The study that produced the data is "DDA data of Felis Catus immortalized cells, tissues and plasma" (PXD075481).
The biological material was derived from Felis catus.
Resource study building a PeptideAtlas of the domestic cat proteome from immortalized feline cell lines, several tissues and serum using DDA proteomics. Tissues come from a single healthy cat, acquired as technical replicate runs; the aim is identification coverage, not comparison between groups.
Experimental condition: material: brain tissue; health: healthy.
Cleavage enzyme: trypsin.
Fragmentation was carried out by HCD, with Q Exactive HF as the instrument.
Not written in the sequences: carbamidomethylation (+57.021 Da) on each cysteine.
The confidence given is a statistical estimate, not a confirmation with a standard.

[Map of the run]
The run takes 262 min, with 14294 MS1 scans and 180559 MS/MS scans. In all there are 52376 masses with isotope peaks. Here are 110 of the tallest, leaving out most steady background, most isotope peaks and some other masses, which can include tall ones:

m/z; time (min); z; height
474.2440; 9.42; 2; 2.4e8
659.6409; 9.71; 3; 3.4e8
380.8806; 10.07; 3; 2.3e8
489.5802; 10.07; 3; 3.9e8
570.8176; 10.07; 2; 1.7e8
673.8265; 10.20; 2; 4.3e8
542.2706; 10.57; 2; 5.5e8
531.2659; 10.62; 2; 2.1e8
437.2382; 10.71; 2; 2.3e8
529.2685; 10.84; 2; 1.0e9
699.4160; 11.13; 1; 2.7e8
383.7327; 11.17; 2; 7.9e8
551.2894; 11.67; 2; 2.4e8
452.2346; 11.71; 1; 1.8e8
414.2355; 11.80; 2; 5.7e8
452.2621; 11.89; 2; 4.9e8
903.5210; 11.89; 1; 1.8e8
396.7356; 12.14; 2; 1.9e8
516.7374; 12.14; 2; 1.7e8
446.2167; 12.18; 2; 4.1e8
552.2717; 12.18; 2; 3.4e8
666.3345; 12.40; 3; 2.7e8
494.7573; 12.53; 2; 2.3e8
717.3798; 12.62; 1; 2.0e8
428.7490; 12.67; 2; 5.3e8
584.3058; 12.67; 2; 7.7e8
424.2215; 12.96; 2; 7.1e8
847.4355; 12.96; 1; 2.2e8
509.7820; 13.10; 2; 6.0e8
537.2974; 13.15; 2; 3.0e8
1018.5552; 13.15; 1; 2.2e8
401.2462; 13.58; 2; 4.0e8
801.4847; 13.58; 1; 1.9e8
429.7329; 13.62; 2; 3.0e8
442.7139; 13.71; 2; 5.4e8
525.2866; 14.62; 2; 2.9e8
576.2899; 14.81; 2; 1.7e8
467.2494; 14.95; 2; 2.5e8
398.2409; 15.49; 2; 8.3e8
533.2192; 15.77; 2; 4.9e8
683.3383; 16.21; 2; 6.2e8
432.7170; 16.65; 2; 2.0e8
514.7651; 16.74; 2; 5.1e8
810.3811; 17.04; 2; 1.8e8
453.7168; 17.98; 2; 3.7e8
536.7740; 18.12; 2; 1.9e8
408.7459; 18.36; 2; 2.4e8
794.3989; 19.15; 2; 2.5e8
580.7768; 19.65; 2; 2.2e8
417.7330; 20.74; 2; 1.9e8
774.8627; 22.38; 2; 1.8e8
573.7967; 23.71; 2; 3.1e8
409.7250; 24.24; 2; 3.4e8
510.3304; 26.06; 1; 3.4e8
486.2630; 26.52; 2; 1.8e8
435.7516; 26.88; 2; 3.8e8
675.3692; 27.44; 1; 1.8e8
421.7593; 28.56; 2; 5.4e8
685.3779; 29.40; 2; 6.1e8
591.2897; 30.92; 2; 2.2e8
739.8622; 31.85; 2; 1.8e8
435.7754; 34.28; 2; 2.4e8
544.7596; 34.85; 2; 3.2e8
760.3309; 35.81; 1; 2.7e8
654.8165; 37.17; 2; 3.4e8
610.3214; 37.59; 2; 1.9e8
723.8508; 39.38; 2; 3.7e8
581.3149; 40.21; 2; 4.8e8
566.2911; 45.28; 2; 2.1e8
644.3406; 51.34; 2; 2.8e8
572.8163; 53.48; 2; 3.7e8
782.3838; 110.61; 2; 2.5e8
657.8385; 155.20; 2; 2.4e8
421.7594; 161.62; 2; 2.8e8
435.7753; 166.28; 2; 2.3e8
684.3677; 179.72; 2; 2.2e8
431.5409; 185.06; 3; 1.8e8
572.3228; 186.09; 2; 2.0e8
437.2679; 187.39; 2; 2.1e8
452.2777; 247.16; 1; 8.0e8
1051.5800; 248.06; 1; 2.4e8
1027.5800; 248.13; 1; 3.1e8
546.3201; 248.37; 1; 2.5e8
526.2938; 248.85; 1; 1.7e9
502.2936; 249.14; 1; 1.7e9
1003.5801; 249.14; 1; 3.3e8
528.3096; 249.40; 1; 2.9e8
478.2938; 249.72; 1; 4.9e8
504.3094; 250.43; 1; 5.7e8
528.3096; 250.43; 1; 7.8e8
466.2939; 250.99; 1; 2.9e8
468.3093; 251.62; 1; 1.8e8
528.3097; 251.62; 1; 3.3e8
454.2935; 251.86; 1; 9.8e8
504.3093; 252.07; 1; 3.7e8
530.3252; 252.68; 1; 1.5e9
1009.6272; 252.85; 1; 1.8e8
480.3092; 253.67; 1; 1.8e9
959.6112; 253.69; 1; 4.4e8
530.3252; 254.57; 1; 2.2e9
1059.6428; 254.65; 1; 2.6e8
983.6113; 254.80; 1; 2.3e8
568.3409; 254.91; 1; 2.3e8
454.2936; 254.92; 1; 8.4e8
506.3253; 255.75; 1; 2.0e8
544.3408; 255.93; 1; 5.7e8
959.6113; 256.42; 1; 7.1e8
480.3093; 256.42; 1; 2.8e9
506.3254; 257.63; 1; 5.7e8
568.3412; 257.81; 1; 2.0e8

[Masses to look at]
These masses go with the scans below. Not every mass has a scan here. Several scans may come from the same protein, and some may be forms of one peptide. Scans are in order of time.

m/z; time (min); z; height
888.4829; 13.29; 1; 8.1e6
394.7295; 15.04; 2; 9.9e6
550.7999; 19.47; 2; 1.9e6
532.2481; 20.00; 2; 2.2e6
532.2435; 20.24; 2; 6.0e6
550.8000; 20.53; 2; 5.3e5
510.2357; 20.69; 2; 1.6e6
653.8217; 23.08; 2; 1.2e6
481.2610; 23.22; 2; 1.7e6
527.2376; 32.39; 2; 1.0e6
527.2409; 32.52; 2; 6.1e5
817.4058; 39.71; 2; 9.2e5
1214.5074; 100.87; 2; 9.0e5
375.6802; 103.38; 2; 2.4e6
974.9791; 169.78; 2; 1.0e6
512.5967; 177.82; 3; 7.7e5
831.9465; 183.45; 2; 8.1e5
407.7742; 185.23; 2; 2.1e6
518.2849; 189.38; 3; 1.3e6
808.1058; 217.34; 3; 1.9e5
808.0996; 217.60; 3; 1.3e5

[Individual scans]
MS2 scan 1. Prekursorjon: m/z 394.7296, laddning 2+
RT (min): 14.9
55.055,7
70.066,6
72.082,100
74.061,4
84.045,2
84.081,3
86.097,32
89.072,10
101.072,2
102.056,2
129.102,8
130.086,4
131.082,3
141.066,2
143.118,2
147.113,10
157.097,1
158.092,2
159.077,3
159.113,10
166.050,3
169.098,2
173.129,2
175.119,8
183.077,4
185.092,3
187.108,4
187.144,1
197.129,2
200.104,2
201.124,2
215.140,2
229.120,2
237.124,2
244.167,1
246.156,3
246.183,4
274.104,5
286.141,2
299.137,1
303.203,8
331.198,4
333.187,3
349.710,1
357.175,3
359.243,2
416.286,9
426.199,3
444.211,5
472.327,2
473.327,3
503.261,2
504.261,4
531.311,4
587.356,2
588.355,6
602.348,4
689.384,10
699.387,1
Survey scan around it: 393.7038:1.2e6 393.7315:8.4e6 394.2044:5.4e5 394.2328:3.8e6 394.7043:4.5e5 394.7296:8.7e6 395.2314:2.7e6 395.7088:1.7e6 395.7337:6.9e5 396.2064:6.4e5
Interpreted peaks:
72.082  V immonium
84.081  K-NH3 immonium
86.097  L/I immonium
129.102  y1-H2O
130.086  y1-NH3
131.082  internal-SA-CO
141.066  internal-SA-H2O
147.113  y1
157.097  internal-GV
159.077  internal-SA
159.113  a2
169.098  b2-H2O
187.108  b2
201.124  internal-DL-CO
229.120  internal-DL
246.183  y2
274.104  internal-SAD
286.141  internal-DLG
303.203  y3
357.175  internal-ADLG
416.286  y4
531.311  y5
602.348  y6
689.384  y7
Candidate sequences:
1) VSADLGVK (confidence 0.99)

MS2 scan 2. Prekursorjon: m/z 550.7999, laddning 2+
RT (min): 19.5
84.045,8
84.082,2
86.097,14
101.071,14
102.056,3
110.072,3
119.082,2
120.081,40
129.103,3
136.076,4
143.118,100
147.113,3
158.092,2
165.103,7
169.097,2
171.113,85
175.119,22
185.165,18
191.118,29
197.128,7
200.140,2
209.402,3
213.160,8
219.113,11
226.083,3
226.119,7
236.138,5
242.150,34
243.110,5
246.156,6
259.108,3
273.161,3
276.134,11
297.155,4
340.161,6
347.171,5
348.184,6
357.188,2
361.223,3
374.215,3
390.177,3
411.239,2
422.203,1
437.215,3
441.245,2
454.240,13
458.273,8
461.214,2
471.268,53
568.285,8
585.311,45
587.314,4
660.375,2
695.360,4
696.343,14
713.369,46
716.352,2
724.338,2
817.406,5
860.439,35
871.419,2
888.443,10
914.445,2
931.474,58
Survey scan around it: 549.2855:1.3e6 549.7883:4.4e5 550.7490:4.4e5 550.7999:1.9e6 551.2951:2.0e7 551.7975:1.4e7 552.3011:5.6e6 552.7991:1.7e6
Interpreted peaks:
84.045  E-H2O immonium
86.097  L/I immonium
102.056  E immonium
158.092  y1-NH3
175.119  y1
185.165  a2
213.160  b2
361.223  y3
441.245  y4-NH3
458.273  y4
587.314  y5
716.352  y6
817.406  y7
871.419  y8-NH3
888.443  y8
Candidate sequences:
1) VLATEEPSVR (confidence 0.90)
Probable second peptide in the scan: AVAFQNPQAR [z=2] - b2 171.113, b3 242.150, y2 246.156, y3 374.215, y4 471.268, y5 585.311, y6 713.369, y7 860.439, y8 931.474

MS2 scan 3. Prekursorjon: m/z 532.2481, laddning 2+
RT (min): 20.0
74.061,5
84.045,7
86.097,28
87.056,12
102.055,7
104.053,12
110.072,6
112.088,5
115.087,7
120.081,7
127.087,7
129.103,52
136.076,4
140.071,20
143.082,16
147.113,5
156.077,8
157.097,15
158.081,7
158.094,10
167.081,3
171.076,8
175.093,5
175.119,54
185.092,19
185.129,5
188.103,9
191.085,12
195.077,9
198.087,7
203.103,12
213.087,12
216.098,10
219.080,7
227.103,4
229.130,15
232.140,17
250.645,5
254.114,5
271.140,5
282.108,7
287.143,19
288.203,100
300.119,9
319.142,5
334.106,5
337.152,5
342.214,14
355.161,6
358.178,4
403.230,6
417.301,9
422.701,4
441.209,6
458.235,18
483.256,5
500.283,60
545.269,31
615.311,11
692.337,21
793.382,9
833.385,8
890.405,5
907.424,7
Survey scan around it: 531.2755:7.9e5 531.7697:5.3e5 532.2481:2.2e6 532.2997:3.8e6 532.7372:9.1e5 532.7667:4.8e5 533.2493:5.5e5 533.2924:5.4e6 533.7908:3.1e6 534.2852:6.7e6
Interpreted peaks:
74.061  T immonium
84.045  E-H2O immonium
86.097  L/I immonium
102.055  a1
104.053  M immonium
112.088  R-NH3 immonium
158.094  y1-NH3
175.119  y1
191.085  internal-SM-CO
203.103  a2
213.087  b2-H2O
219.080  internal-SM
250.645  y4^2+
288.203  y2
300.119  b3-H2O
334.106  internal-SMD
403.230  y3
483.256  y4-NH3
500.283  y4
615.311  y5
833.385  y7
Candidate sequences:
1) ETSMDPDLR (confidence 0.99)
Probable second peptide in the scan: GVNTFSPEGR [z=2] - b2 157.097, y2 232.140, b3 271.140, y4 458.235, y5 545.269, y6 692.337, y7 793.382, y8 907.424

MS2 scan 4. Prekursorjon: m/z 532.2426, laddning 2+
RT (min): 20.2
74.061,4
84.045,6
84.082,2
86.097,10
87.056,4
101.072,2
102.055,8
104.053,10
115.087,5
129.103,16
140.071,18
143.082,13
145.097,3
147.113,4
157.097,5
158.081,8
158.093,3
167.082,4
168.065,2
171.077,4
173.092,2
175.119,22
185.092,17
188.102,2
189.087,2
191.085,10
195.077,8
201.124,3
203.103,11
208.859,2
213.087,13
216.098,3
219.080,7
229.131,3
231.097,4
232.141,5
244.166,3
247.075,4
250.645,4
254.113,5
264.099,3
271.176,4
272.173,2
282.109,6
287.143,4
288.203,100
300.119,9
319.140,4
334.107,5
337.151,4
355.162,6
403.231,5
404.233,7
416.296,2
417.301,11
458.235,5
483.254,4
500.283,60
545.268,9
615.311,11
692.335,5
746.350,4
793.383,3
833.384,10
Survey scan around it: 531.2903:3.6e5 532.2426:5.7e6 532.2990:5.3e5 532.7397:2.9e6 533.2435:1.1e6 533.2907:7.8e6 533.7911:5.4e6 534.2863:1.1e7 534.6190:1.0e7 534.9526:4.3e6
The same precursor as scan 3 and at about the same time. Recurring here: scan 3's y1, y2, y3, y4, y4^2+, y5 and y7.
Interpreted peaks:
74.061  T immonium
84.045  E-H2O immonium
86.097  L/I immonium
102.055  a1
104.053  M immonium
158.093  y1-NH3
171.077  internal-TS-H2O
175.119  y1
189.087  internal-TS
191.085  internal-SM-CO
203.103  a2
213.087  b2-H2O
219.080  internal-SM
231.097  b2
247.075  internal-MD
250.645  y4^2+
271.176  y2-NH3
288.203  y2
300.119  b3-H2O
334.107  internal-SMD
403.231  y3
483.254  y4-NH3
500.283  y4
615.311  y5
746.350  y6
833.384  y7
Candidate sequences:
1) ETSMDPDLR (confidence 0.99)
Probable second peptide in the scan: GVNTFSPEGR [z=2] - b2 157.097, y2 232.141, y4 458.235, y5 545.268, y6 692.335, y7 793.383

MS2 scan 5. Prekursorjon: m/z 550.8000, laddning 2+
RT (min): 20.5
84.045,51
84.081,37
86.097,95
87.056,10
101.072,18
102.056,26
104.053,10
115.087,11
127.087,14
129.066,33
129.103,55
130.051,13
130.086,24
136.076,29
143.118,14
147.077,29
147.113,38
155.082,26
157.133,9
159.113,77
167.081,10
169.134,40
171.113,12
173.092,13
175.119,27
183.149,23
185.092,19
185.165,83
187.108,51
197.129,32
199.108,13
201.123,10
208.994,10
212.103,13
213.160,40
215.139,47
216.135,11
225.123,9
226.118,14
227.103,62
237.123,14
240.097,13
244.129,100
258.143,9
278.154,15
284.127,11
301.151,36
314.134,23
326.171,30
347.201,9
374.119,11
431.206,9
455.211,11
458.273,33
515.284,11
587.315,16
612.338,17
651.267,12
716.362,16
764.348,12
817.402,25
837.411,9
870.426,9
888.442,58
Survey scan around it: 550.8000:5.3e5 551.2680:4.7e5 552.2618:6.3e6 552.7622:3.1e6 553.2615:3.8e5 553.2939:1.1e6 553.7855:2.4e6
The same precursor as scan 2. Shared peaks include scan 2's b2, y1, y4, y5, y6, y7 and y8.
Interpreted peaks:
84.045  E-H2O immonium
86.097  L/I immonium
102.056  E immonium
175.119  y1
185.165  a2
213.160  b2
314.134  internal-EPS
458.273  y4
587.315  y5
716.362  y6
817.402  y7
870.426  y8-H2O
888.442  y8
Candidate sequences:
1) VLATEEPSVR (confidence 0.99)

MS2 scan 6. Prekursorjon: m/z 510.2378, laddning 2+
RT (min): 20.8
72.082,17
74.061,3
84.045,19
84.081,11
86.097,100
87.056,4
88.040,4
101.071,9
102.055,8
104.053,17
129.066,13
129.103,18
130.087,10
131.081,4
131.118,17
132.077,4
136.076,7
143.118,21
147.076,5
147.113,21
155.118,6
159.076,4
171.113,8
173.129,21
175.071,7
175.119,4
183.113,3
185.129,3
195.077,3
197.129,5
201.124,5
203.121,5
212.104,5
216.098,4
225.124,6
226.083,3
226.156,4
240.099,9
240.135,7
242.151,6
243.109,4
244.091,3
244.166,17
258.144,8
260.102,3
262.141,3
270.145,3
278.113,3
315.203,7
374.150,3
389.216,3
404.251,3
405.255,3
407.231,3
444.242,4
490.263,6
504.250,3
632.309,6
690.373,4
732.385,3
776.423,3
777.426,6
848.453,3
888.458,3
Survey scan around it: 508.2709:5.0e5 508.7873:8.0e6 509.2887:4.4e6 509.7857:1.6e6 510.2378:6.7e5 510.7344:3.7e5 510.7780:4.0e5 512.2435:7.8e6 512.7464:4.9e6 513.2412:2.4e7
Interpreted peaks:
84.045  a1
84.081  K-NH3 immonium
87.056  N immonium
101.071  Q immonium
104.053  M immonium
129.103  y1-H2O
130.087  y1-NH3
136.076  Y immonium
147.113  y1
212.104  a2
226.156  y2-H2O
240.099  b2
244.166  y2
374.150  internal-MQN
389.216  y3-H2O
407.231  y3
504.250  y4-NH3
632.309  y5-NH3
Candidate sequences:
1) [Gln->pyro-Glu]-QQMQNYPK (confidence 0.99)

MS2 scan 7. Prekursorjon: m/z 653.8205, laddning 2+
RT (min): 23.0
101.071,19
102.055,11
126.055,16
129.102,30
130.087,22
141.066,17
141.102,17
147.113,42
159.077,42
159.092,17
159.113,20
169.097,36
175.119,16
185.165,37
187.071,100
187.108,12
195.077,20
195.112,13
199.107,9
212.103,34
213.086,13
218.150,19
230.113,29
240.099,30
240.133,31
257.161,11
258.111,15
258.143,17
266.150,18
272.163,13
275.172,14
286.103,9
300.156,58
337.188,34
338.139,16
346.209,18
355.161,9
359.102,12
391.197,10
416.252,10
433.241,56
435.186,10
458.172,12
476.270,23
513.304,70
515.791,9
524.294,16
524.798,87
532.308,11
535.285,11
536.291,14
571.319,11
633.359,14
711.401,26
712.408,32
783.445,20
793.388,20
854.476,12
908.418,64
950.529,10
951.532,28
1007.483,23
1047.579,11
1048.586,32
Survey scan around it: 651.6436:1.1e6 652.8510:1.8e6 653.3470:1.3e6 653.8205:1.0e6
Interpreted peaks:
101.071  Q immonium
102.055  E immonium
129.102  y1-H2O
130.087  y1-NH3
147.113  y1
159.077  a2
187.071  b2
257.161  y2-H2O
258.143  y2-NH3
272.163  a3
275.172  y2
300.156  b3
346.209  y3
433.241  y4
532.308  y5
633.359  y6
793.388  y7
908.418  y8
1007.483  y9
Candidate sequences:
1) GELVDCTVSAQK (confidence 0.99)
Probable second peptide in the scan: QEPPAAPTPPTAK [z=2] - y2 218.150, b2 258.111, b3 355.161, y4 416.252, y5 513.304, y7 711.401, y10 950.529, y11 1047.579

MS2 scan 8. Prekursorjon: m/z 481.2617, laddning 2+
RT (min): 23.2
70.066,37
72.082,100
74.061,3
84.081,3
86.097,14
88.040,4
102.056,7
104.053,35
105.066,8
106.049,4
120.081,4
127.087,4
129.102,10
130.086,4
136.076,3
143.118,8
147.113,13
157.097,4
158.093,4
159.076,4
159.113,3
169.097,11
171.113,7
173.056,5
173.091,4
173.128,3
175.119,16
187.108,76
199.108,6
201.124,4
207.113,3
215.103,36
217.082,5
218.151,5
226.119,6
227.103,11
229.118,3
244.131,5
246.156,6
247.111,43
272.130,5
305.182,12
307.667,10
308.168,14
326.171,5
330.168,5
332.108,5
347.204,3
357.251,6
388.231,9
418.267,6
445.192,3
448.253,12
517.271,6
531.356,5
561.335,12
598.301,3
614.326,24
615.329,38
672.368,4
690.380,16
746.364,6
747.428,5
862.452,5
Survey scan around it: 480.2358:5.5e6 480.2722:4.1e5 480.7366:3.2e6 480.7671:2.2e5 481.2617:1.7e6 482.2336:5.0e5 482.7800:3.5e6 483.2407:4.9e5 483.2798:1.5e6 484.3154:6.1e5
Interpreted peaks:
72.082  V immonium
84.081  K-NH3 immonium
86.097  L/I immonium
88.040  D immonium
102.056  E immonium
129.102  y1-H2O
130.086  y1-NH3
147.113  y1
187.108  a2
201.124  y2-NH3
215.103  b2
218.151  y2
305.182  y3
330.168  internal-SEI
332.108  internal-DSE
418.267  y4
445.192  internal-DSEI
531.356  y5
747.428  y7
862.452  y8
Candidate sequences:
1) VDSEILSAK (confidence 0.99)

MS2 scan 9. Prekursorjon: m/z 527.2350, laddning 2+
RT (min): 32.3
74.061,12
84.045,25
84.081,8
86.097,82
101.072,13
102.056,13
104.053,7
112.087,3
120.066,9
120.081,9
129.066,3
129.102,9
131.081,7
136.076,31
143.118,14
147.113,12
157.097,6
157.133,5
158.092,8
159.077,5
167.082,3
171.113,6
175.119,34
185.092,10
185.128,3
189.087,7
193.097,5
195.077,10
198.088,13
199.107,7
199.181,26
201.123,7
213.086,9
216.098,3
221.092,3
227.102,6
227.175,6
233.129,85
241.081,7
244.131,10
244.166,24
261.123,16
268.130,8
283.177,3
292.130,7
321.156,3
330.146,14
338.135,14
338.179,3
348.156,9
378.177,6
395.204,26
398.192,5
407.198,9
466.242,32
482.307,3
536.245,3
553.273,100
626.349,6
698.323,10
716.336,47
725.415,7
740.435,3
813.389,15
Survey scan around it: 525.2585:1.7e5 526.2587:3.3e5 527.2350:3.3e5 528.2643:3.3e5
Interpreted peaks:
84.045  a1
101.072  Q immonium
102.056  E immonium
112.087  R-NH3 immonium
129.066  internal-AG
131.081  internal-SA-CO
136.076  Y immonium
158.092  y1-NH3
159.077  internal-SA
175.119  y1
193.097  internal-GY-CO
198.088  internal-SAG-H2O
199.107  internal-EP-CO
213.086  a2
216.098  internal-SAG
221.092  internal-GY
227.102  internal-EP
233.129  internal-PY-CO
241.081  b2
261.123  internal-PY
292.130  internal-AGY
321.156  y2-NH3
330.146  internal-PYS-H2O
338.135  b3
338.179  y2
348.156  internal-PYS
378.177  y3-NH3
395.204  y3
398.192  y7-H2O^2+
407.198  y7^2+
466.242  y4
536.245  y5-NH3
553.273  y5
698.323  y6-H2O
716.336  y6
813.389  y7
Candidate sequences:
1) [Gln->pyro-Glu]-QEPYSAGYR (confidence 0.99)

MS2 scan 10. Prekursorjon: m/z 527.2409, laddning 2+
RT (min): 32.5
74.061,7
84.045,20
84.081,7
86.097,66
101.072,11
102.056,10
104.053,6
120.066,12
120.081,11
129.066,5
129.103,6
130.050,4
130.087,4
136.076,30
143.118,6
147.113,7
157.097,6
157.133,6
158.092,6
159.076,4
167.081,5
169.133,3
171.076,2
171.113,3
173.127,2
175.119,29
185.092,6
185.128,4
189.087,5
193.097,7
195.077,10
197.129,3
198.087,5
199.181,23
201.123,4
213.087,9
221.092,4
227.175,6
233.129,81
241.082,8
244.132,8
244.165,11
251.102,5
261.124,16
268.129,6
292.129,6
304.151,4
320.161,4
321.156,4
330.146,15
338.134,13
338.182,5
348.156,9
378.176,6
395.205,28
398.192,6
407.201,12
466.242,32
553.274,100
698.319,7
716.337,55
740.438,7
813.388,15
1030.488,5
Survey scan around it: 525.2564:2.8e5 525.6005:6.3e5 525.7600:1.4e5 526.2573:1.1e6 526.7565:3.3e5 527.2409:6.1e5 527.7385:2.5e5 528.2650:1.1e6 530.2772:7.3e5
The same precursor as scan 9 and at about the same time. The peaks in common include scan 9's y1, y2, y3, y4, y5, y6, y7 and y7^2+.
Interpreted peaks:
84.045  a1
101.072  Q immonium
102.056  E immonium
129.066  internal-AG
136.076  Y immonium
158.092  y1-NH3
159.076  internal-SA
175.119  y1
193.097  internal-GY-CO
213.087  a2
221.092  internal-GY
233.129  internal-PY-CO
241.082  b2
251.102  internal-YS
261.124  internal-PY
292.129  internal-AGY
321.156  y2-NH3
330.146  internal-PYS-H2O
338.134  b3
338.182  y2
348.156  internal-PYS
378.176  y3-NH3
395.205  y3
398.192  y7-H2O^2+
407.201  y7^2+
466.242  y4
553.274  y5
698.319  y6-H2O
716.337  y6
813.388  y7
Candidate sequences:
1) [Gln->pyro-Glu]-QEPYSAGYR (confidence 0.99)

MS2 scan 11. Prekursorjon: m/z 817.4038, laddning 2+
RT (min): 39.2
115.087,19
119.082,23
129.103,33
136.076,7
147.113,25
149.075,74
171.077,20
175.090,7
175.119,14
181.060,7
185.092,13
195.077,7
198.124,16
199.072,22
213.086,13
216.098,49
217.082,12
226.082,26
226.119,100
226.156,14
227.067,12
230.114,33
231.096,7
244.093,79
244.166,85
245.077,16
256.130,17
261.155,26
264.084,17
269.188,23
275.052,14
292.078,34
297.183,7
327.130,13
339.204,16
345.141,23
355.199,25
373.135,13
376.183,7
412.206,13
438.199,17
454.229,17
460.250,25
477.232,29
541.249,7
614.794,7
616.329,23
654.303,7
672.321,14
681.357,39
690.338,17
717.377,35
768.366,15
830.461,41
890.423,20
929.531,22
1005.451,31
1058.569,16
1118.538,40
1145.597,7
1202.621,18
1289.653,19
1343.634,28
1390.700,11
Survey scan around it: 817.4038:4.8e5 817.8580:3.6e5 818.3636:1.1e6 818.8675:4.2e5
Interpreted peaks:
129.103  y1-H2O
147.113  y1
216.098  a2
226.082  b2-H2O
226.156  y2-H2O
227.067  b2-NH3
244.093  b2
244.166  y2
327.130  b3-H2O
345.141  b3
355.199  y3-H2O
616.329  y6
717.377  y7
830.461  y8
929.531  y9
1058.569  y10
1145.597  y11
1202.621  y12
1289.653  y13
1390.700  y14
Candidate sequences:
1) NETSGSEVLTGVSEPK (confidence 0.99)
Probable second peptide in the scan: MCPQIDAENVTDNK [z=2] - y2 261.155, b2 292.078, y3 376.183, y4 477.232, y6 690.338, y8 890.423, y9 1005.451, y12 1343.634

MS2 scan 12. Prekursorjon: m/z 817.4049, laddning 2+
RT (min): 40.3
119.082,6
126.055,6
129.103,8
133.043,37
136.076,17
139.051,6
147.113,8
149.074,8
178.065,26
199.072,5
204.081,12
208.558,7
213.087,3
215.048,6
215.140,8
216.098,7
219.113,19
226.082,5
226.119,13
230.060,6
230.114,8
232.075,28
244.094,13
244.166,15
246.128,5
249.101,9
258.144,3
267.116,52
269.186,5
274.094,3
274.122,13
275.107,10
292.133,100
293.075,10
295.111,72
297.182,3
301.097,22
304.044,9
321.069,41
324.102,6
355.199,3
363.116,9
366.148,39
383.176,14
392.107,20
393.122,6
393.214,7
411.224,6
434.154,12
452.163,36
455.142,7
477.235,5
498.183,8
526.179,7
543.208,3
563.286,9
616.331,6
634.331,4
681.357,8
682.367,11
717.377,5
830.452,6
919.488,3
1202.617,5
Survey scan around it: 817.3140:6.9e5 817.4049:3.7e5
The same precursor as scan 11. Recurring here: that scan's b2, y1, y2, y6, y7 and y12.
Interpreted peaks:
129.103  y1-H2O
147.113  y1
216.098  a2
226.082  b2-H2O
244.094  b2
244.166  y2
355.199  y3-H2O
616.331  y6
717.377  y7
1202.617  y12
Candidate sequences:
1) NETSGSEVLTGVSEPK (confidence 0.90)

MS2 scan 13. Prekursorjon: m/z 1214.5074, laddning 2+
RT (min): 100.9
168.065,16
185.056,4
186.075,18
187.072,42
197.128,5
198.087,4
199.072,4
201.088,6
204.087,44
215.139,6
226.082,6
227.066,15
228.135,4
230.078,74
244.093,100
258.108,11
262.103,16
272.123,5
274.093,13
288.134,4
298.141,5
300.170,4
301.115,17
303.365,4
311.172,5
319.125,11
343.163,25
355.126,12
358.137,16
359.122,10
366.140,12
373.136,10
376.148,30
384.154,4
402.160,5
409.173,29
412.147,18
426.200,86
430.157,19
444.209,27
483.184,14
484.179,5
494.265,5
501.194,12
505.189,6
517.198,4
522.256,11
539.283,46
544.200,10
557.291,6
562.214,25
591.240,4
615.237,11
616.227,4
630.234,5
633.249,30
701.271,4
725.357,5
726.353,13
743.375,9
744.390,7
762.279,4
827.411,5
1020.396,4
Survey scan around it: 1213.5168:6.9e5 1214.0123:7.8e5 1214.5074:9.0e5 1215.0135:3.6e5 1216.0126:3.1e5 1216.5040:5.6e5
Interpreted peaks: none made
Candidate sequences: unidentified

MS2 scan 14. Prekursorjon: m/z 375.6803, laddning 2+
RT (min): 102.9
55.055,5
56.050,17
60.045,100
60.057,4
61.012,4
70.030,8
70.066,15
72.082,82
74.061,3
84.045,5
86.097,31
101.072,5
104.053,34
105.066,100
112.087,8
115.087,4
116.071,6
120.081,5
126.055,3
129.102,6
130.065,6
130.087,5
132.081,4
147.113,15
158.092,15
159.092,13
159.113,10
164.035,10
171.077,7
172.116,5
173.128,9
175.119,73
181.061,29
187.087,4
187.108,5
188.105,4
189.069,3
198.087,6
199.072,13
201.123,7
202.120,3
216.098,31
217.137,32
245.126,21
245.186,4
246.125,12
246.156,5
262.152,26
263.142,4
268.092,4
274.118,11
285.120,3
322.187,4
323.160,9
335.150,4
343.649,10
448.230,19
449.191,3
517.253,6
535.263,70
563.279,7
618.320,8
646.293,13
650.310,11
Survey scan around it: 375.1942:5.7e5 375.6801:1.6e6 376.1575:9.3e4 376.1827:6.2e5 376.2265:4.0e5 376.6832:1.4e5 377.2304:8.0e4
Interpreted peaks:
60.045  S immonium
101.072  a2
112.087  R-NH3 immonium
158.092  y1-NH3
159.092  W immonium
175.119  y1
188.105  a3
198.087  b3-H2O
216.098  b3
245.126  y2-NH3
262.152  y2
285.120  b4-H2O
448.230  y3
517.253  y4-H2O
535.263  y4
Candidate sequences:
1) AGSSWSR (confidence 0.90)

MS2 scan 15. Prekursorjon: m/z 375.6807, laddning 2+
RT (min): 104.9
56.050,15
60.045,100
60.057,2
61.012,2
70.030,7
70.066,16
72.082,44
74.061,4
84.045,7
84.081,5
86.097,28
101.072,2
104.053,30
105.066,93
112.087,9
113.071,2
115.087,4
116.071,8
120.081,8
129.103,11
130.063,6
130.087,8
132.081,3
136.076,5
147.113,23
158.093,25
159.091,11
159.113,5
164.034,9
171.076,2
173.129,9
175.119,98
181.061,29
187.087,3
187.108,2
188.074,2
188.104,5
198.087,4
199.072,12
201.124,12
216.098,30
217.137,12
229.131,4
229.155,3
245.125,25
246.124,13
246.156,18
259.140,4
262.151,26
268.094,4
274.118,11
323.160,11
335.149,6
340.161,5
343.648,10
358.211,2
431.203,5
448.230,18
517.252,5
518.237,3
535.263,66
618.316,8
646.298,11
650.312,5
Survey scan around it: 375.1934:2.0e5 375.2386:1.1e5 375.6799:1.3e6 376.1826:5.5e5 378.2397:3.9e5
Same precursor as scan 14, but 2 min later. Recurring here: that scan's b3, y1, y2, y3 and y4.
Interpreted peaks:
60.045  S immonium
101.072  a2
112.087  R-NH3 immonium
158.093  y1-NH3
159.091  W immonium
175.119  y1
188.104  a3
198.087  b3-H2O
216.098  b3
245.125  y2-NH3
262.151  y2
340.161  y6^2+
431.203  y3-NH3
448.230  y3
517.252  y4-H2O
518.237  y4-NH3
535.263  y4
Candidate sequences:
1) AGSSWSR (confidence 0.95)

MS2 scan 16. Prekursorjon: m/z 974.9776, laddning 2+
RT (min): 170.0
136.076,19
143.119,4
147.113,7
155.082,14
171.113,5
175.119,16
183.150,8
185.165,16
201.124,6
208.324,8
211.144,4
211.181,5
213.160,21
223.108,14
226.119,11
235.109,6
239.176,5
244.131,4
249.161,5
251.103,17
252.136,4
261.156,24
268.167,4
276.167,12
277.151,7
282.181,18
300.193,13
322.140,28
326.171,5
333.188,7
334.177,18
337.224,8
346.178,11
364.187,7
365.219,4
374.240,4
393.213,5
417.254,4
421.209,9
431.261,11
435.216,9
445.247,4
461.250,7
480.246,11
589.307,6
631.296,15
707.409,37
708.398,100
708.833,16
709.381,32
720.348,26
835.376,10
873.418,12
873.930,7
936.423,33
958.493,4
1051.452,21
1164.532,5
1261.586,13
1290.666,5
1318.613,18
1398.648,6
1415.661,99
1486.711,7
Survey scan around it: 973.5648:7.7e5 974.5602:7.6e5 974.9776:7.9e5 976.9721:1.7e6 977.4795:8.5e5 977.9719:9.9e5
Interpreted peaks:
136.076  Y immonium
155.082  internal-PG
175.119  y1
183.150  internal-PL-CO
185.165  a2
201.124  internal-LS
211.144  internal-PL
213.160  b2
223.108  internal-SY-CO
226.119  internal-APG
235.109  internal-YA
251.103  internal-SY
252.136  internal-PGP
268.167  internal-GPL
282.181  b3-H2O
300.193  b3
322.140  internal-SYA
326.171  internal-PLD
333.188  y3
346.178  internal-LSY-H2O
364.187  internal-LSY
365.219  internal-PGPL
445.247  b4-H2O
461.250  y4
480.246  internal-PGPLD
589.307  y5
631.296  y11^2+
720.348  y6
835.376  y7
936.423  y8
1051.452  y9
1164.532  y10
1261.586  y11
1318.613  y12
1398.648  y13-NH3
1415.661  y13
1486.711  y14
Candidate sequences:
1) VLSYAPGPLDTDMQQSAR (confidence 0.99)

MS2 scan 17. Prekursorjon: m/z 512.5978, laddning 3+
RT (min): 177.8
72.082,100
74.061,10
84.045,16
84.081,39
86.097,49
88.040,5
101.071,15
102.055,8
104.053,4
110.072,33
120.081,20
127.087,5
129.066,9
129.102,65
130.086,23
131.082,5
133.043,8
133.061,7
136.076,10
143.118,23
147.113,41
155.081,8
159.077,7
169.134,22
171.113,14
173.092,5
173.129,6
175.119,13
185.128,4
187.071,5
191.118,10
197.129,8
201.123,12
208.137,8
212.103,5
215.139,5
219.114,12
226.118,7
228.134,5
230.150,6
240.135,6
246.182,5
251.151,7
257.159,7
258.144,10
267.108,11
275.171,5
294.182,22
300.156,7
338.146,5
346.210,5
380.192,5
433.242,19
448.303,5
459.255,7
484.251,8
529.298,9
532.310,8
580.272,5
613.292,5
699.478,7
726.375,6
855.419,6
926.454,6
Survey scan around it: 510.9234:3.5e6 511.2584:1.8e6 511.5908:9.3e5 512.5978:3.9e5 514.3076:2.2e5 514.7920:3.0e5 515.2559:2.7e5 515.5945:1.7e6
Relative to scan 7, this peptide measures about 229.15 Da heavier. Recurring here: that scan's y1, y2, y3, y4 and y5. Shifted by that mass: scan 7's b3 to 529.298 (b5 here).
Interpreted peaks:
72.082  V immonium
74.061  y1^2+
84.045  E-H2O immonium
84.081  K-NH3 immonium
86.097  L/I immonium
88.040  D immonium
101.071  Q immonium
102.055  E immonium
129.102  y1-H2O
130.086  y1-NH3
133.043  C(cam) immonium
147.113  y1
230.150  b2
257.159  y2-H2O
258.144  y2-NH3
275.171  y2
346.210  y3
433.242  y4
529.298  b5
532.310  y5
726.375  b7-NH3
Candidate sequences:
1) TKGELVDCTVSAQK (confidence 0.99)
Probable second peptide in the scan: VAEIEHAEK [z=2] - b2 171.113, b3 300.156, y4 484.251, y5 613.292, y7 855.419, y8 926.454

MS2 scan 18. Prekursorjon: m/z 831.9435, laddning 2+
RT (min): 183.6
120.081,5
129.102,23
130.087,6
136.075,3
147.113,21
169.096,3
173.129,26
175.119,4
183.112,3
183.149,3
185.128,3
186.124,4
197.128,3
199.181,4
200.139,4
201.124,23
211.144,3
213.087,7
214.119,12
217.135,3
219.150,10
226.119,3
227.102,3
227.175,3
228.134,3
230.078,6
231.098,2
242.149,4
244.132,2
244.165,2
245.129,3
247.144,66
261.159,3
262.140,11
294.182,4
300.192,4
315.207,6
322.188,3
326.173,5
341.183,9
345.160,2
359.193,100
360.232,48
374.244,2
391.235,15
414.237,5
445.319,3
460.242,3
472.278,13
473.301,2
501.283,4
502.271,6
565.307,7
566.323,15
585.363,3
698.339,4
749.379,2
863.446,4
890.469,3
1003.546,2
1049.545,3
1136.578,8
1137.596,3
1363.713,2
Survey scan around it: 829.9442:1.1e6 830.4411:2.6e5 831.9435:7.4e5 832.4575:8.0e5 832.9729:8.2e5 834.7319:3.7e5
Interpreted peaks:
120.081  F immonium
129.102  y1-H2O
130.087  y1-NH3
147.113  y1
173.129  a2
183.112  b2-H2O
201.124  b2
294.182  y2
300.192  b3
345.160  internal-CAL
391.235  y3
414.237  b4
501.283  y4-H2O
502.271  y4-NH3
863.446  y7
1049.545  y9
1136.578  y10
1363.713  y12
Candidate sequences:
1) TVVNISSVCALQPFK (confidence 0.99)

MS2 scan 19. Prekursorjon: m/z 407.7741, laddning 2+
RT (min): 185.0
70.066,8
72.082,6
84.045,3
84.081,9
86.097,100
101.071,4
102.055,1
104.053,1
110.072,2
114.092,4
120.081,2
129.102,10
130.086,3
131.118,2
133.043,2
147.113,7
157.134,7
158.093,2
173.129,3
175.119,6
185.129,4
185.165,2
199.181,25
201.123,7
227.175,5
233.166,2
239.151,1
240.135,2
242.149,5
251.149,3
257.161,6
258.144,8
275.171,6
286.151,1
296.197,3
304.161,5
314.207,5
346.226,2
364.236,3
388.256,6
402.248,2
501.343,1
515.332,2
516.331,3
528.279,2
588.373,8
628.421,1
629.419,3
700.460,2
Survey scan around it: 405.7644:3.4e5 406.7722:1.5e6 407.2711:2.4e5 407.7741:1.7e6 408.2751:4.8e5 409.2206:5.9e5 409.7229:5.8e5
Interpreted peaks:
84.045  Q-NH3 immonium
84.081  K-NH3 immonium
86.097  L/I immonium
101.071  Q immonium
129.102  y1-H2O
130.086  y1-NH3
147.113  y1
173.129  internal-LS-CO
199.181  a2
201.123  internal-LS
227.175  b2
242.149  internal-LQ
257.161  y2-H2O
258.144  y2-NH3
275.171  y2
296.197  b3-H2O
314.207  b3
388.256  y3
501.343  y4
588.373  y5
Candidate sequences:
1) LLSLLQK (confidence 0.90)

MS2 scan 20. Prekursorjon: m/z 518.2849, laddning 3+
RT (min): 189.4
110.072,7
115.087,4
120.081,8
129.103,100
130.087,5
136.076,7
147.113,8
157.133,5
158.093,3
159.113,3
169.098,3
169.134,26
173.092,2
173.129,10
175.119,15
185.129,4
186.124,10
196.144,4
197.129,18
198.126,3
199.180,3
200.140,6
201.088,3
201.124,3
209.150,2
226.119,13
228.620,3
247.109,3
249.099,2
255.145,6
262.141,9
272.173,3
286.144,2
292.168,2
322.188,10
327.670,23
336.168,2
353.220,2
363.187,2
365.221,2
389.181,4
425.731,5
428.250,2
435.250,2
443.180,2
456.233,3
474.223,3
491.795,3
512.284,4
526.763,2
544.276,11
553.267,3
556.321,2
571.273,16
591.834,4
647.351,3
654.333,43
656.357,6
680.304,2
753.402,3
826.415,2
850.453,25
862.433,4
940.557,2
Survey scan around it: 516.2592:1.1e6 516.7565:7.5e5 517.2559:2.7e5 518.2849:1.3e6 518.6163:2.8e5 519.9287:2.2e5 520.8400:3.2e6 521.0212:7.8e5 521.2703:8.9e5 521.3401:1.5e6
Interpreted peaks:
158.093  y1-NH3
175.119  y1
435.250  y8^2+
491.795  y9^2+
512.284  parent-H2O^3+
553.267  b5-H2O
556.321  y10^2+
571.273  b5
591.834  y11^2+
647.351  y12-H2O^2+
656.357  y12^2+
Candidate sequences:
1) QLEAELAAERPGLR (confidence 0.90)

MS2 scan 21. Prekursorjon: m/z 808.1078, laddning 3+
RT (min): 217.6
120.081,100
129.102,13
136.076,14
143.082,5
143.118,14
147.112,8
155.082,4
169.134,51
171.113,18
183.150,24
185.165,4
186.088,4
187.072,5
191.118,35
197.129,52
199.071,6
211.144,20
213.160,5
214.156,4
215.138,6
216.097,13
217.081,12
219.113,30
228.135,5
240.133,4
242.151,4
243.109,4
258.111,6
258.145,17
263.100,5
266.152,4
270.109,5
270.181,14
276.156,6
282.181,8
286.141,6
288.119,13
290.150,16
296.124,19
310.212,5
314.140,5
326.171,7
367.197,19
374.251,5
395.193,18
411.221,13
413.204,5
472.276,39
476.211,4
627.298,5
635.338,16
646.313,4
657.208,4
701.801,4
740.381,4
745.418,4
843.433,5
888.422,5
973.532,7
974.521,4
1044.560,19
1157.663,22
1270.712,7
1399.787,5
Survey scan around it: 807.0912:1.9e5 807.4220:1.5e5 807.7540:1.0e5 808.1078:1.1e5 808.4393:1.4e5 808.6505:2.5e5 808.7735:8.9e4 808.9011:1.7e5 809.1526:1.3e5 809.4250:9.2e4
Interpreted peaks:
129.102  y1-H2O
147.112  y1
199.071  b2-H2O
217.081  b2
286.141  a3
296.124  b3-H2O
314.140  b3
374.251  y3
395.193  b4-H2O
413.204  b4
745.418  y6
973.532  y8
1044.560  y9
1157.663  y10
1399.787  y12
Candidate sequences:
1) ESPVIPLAESELLADILEEARK (confidence 0.99)

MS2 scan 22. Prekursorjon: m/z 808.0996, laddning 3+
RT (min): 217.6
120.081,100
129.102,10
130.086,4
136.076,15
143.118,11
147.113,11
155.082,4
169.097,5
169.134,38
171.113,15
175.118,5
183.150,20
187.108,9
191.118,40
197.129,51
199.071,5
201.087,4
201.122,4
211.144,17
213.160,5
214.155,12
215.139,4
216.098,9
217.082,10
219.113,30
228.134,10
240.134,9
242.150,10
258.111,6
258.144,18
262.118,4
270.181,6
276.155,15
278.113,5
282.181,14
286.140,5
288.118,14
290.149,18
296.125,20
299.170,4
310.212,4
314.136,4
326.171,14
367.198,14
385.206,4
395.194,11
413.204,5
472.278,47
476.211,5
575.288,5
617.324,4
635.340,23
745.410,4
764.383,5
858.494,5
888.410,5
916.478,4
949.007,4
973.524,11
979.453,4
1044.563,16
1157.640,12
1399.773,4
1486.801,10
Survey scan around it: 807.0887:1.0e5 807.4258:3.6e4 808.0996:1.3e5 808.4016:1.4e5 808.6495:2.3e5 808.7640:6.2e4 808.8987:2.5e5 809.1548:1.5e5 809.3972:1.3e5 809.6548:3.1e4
The same precursor as scan 21 and at about the same time. Shared peaks include that scan's b3, b4, y1, y6, y8, y9, y10 and y12.
Interpreted peaks:
129.102  y1-H2O
130.086  y1-NH3
147.113  y1
199.071  b2-H2O
217.082  b2
286.140  a3
296.125  b3-H2O
314.136  b3
385.206  a4
395.194  b4-H2O
413.204  b4
745.410  y6
858.494  y7
949.007  y17^2+
973.524  y8
1044.563  y9
1157.640  y10
1399.773  y12
1486.801  y13
Candidate sequences:
1) ESPVIPLAESELLADILEEARK (confidence 0.99)

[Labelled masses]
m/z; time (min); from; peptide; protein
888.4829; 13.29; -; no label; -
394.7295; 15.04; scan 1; VSADLGVK; SPR
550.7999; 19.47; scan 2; VLATEEPSVR; SPR
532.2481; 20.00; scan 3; ETSMDPDLR; SPR
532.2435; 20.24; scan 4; ETSMDPDLR; SPR
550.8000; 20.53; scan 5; VLATEEPSVR; SPR
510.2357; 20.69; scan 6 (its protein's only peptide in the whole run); [Gln->pyro-Glu]-QQMQNYPK; CD63 (rests on one peptide)
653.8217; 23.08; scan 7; GELVDCTVSAQK; SPR
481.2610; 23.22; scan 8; VDSEILSAK; MMS19
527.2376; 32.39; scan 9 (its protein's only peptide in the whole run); [Gln->pyro-Glu]-QEPYSAGYR; ADAP1 (rests on one peptide)
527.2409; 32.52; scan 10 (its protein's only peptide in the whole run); [Gln->pyro-Glu]-QEPYSAGYR; ADAP1 (rests on one peptide)
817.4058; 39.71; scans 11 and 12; NETSGSEVLTGVSEPK; GABRB1
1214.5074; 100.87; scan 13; no label; -
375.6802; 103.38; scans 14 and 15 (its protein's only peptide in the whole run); AGSSWSR; TMEM38B (rests on one peptide)
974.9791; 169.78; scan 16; VLSYAPGPLDTDMQQSAR; SPR
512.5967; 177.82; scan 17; TKGELVDCTVSAQK; SPR
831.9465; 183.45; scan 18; TVVNISSVCALQPFK; SPR
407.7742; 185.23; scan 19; LLSLLQK; SPR
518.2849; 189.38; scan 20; QLEAELAAERPGLR; SPR
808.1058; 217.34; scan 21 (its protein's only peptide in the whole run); ESPVIPLAESELLADILEEARK; BAX (rests on one peptide)
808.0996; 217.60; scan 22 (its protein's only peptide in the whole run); ESPVIPLAESELLADILEEARK; BAX (rests on one peptide)

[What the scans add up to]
- Scans 1, 2, 3, 4, 5, 7, 16, 17, 18, 19 and 20: 9 peptides of Sepiapterin reductase (SPR, A0ABI7XKL8). These scans cover residues 55-68, 72-79, 157-171, 189-225 and 233-253 of its 267 residues.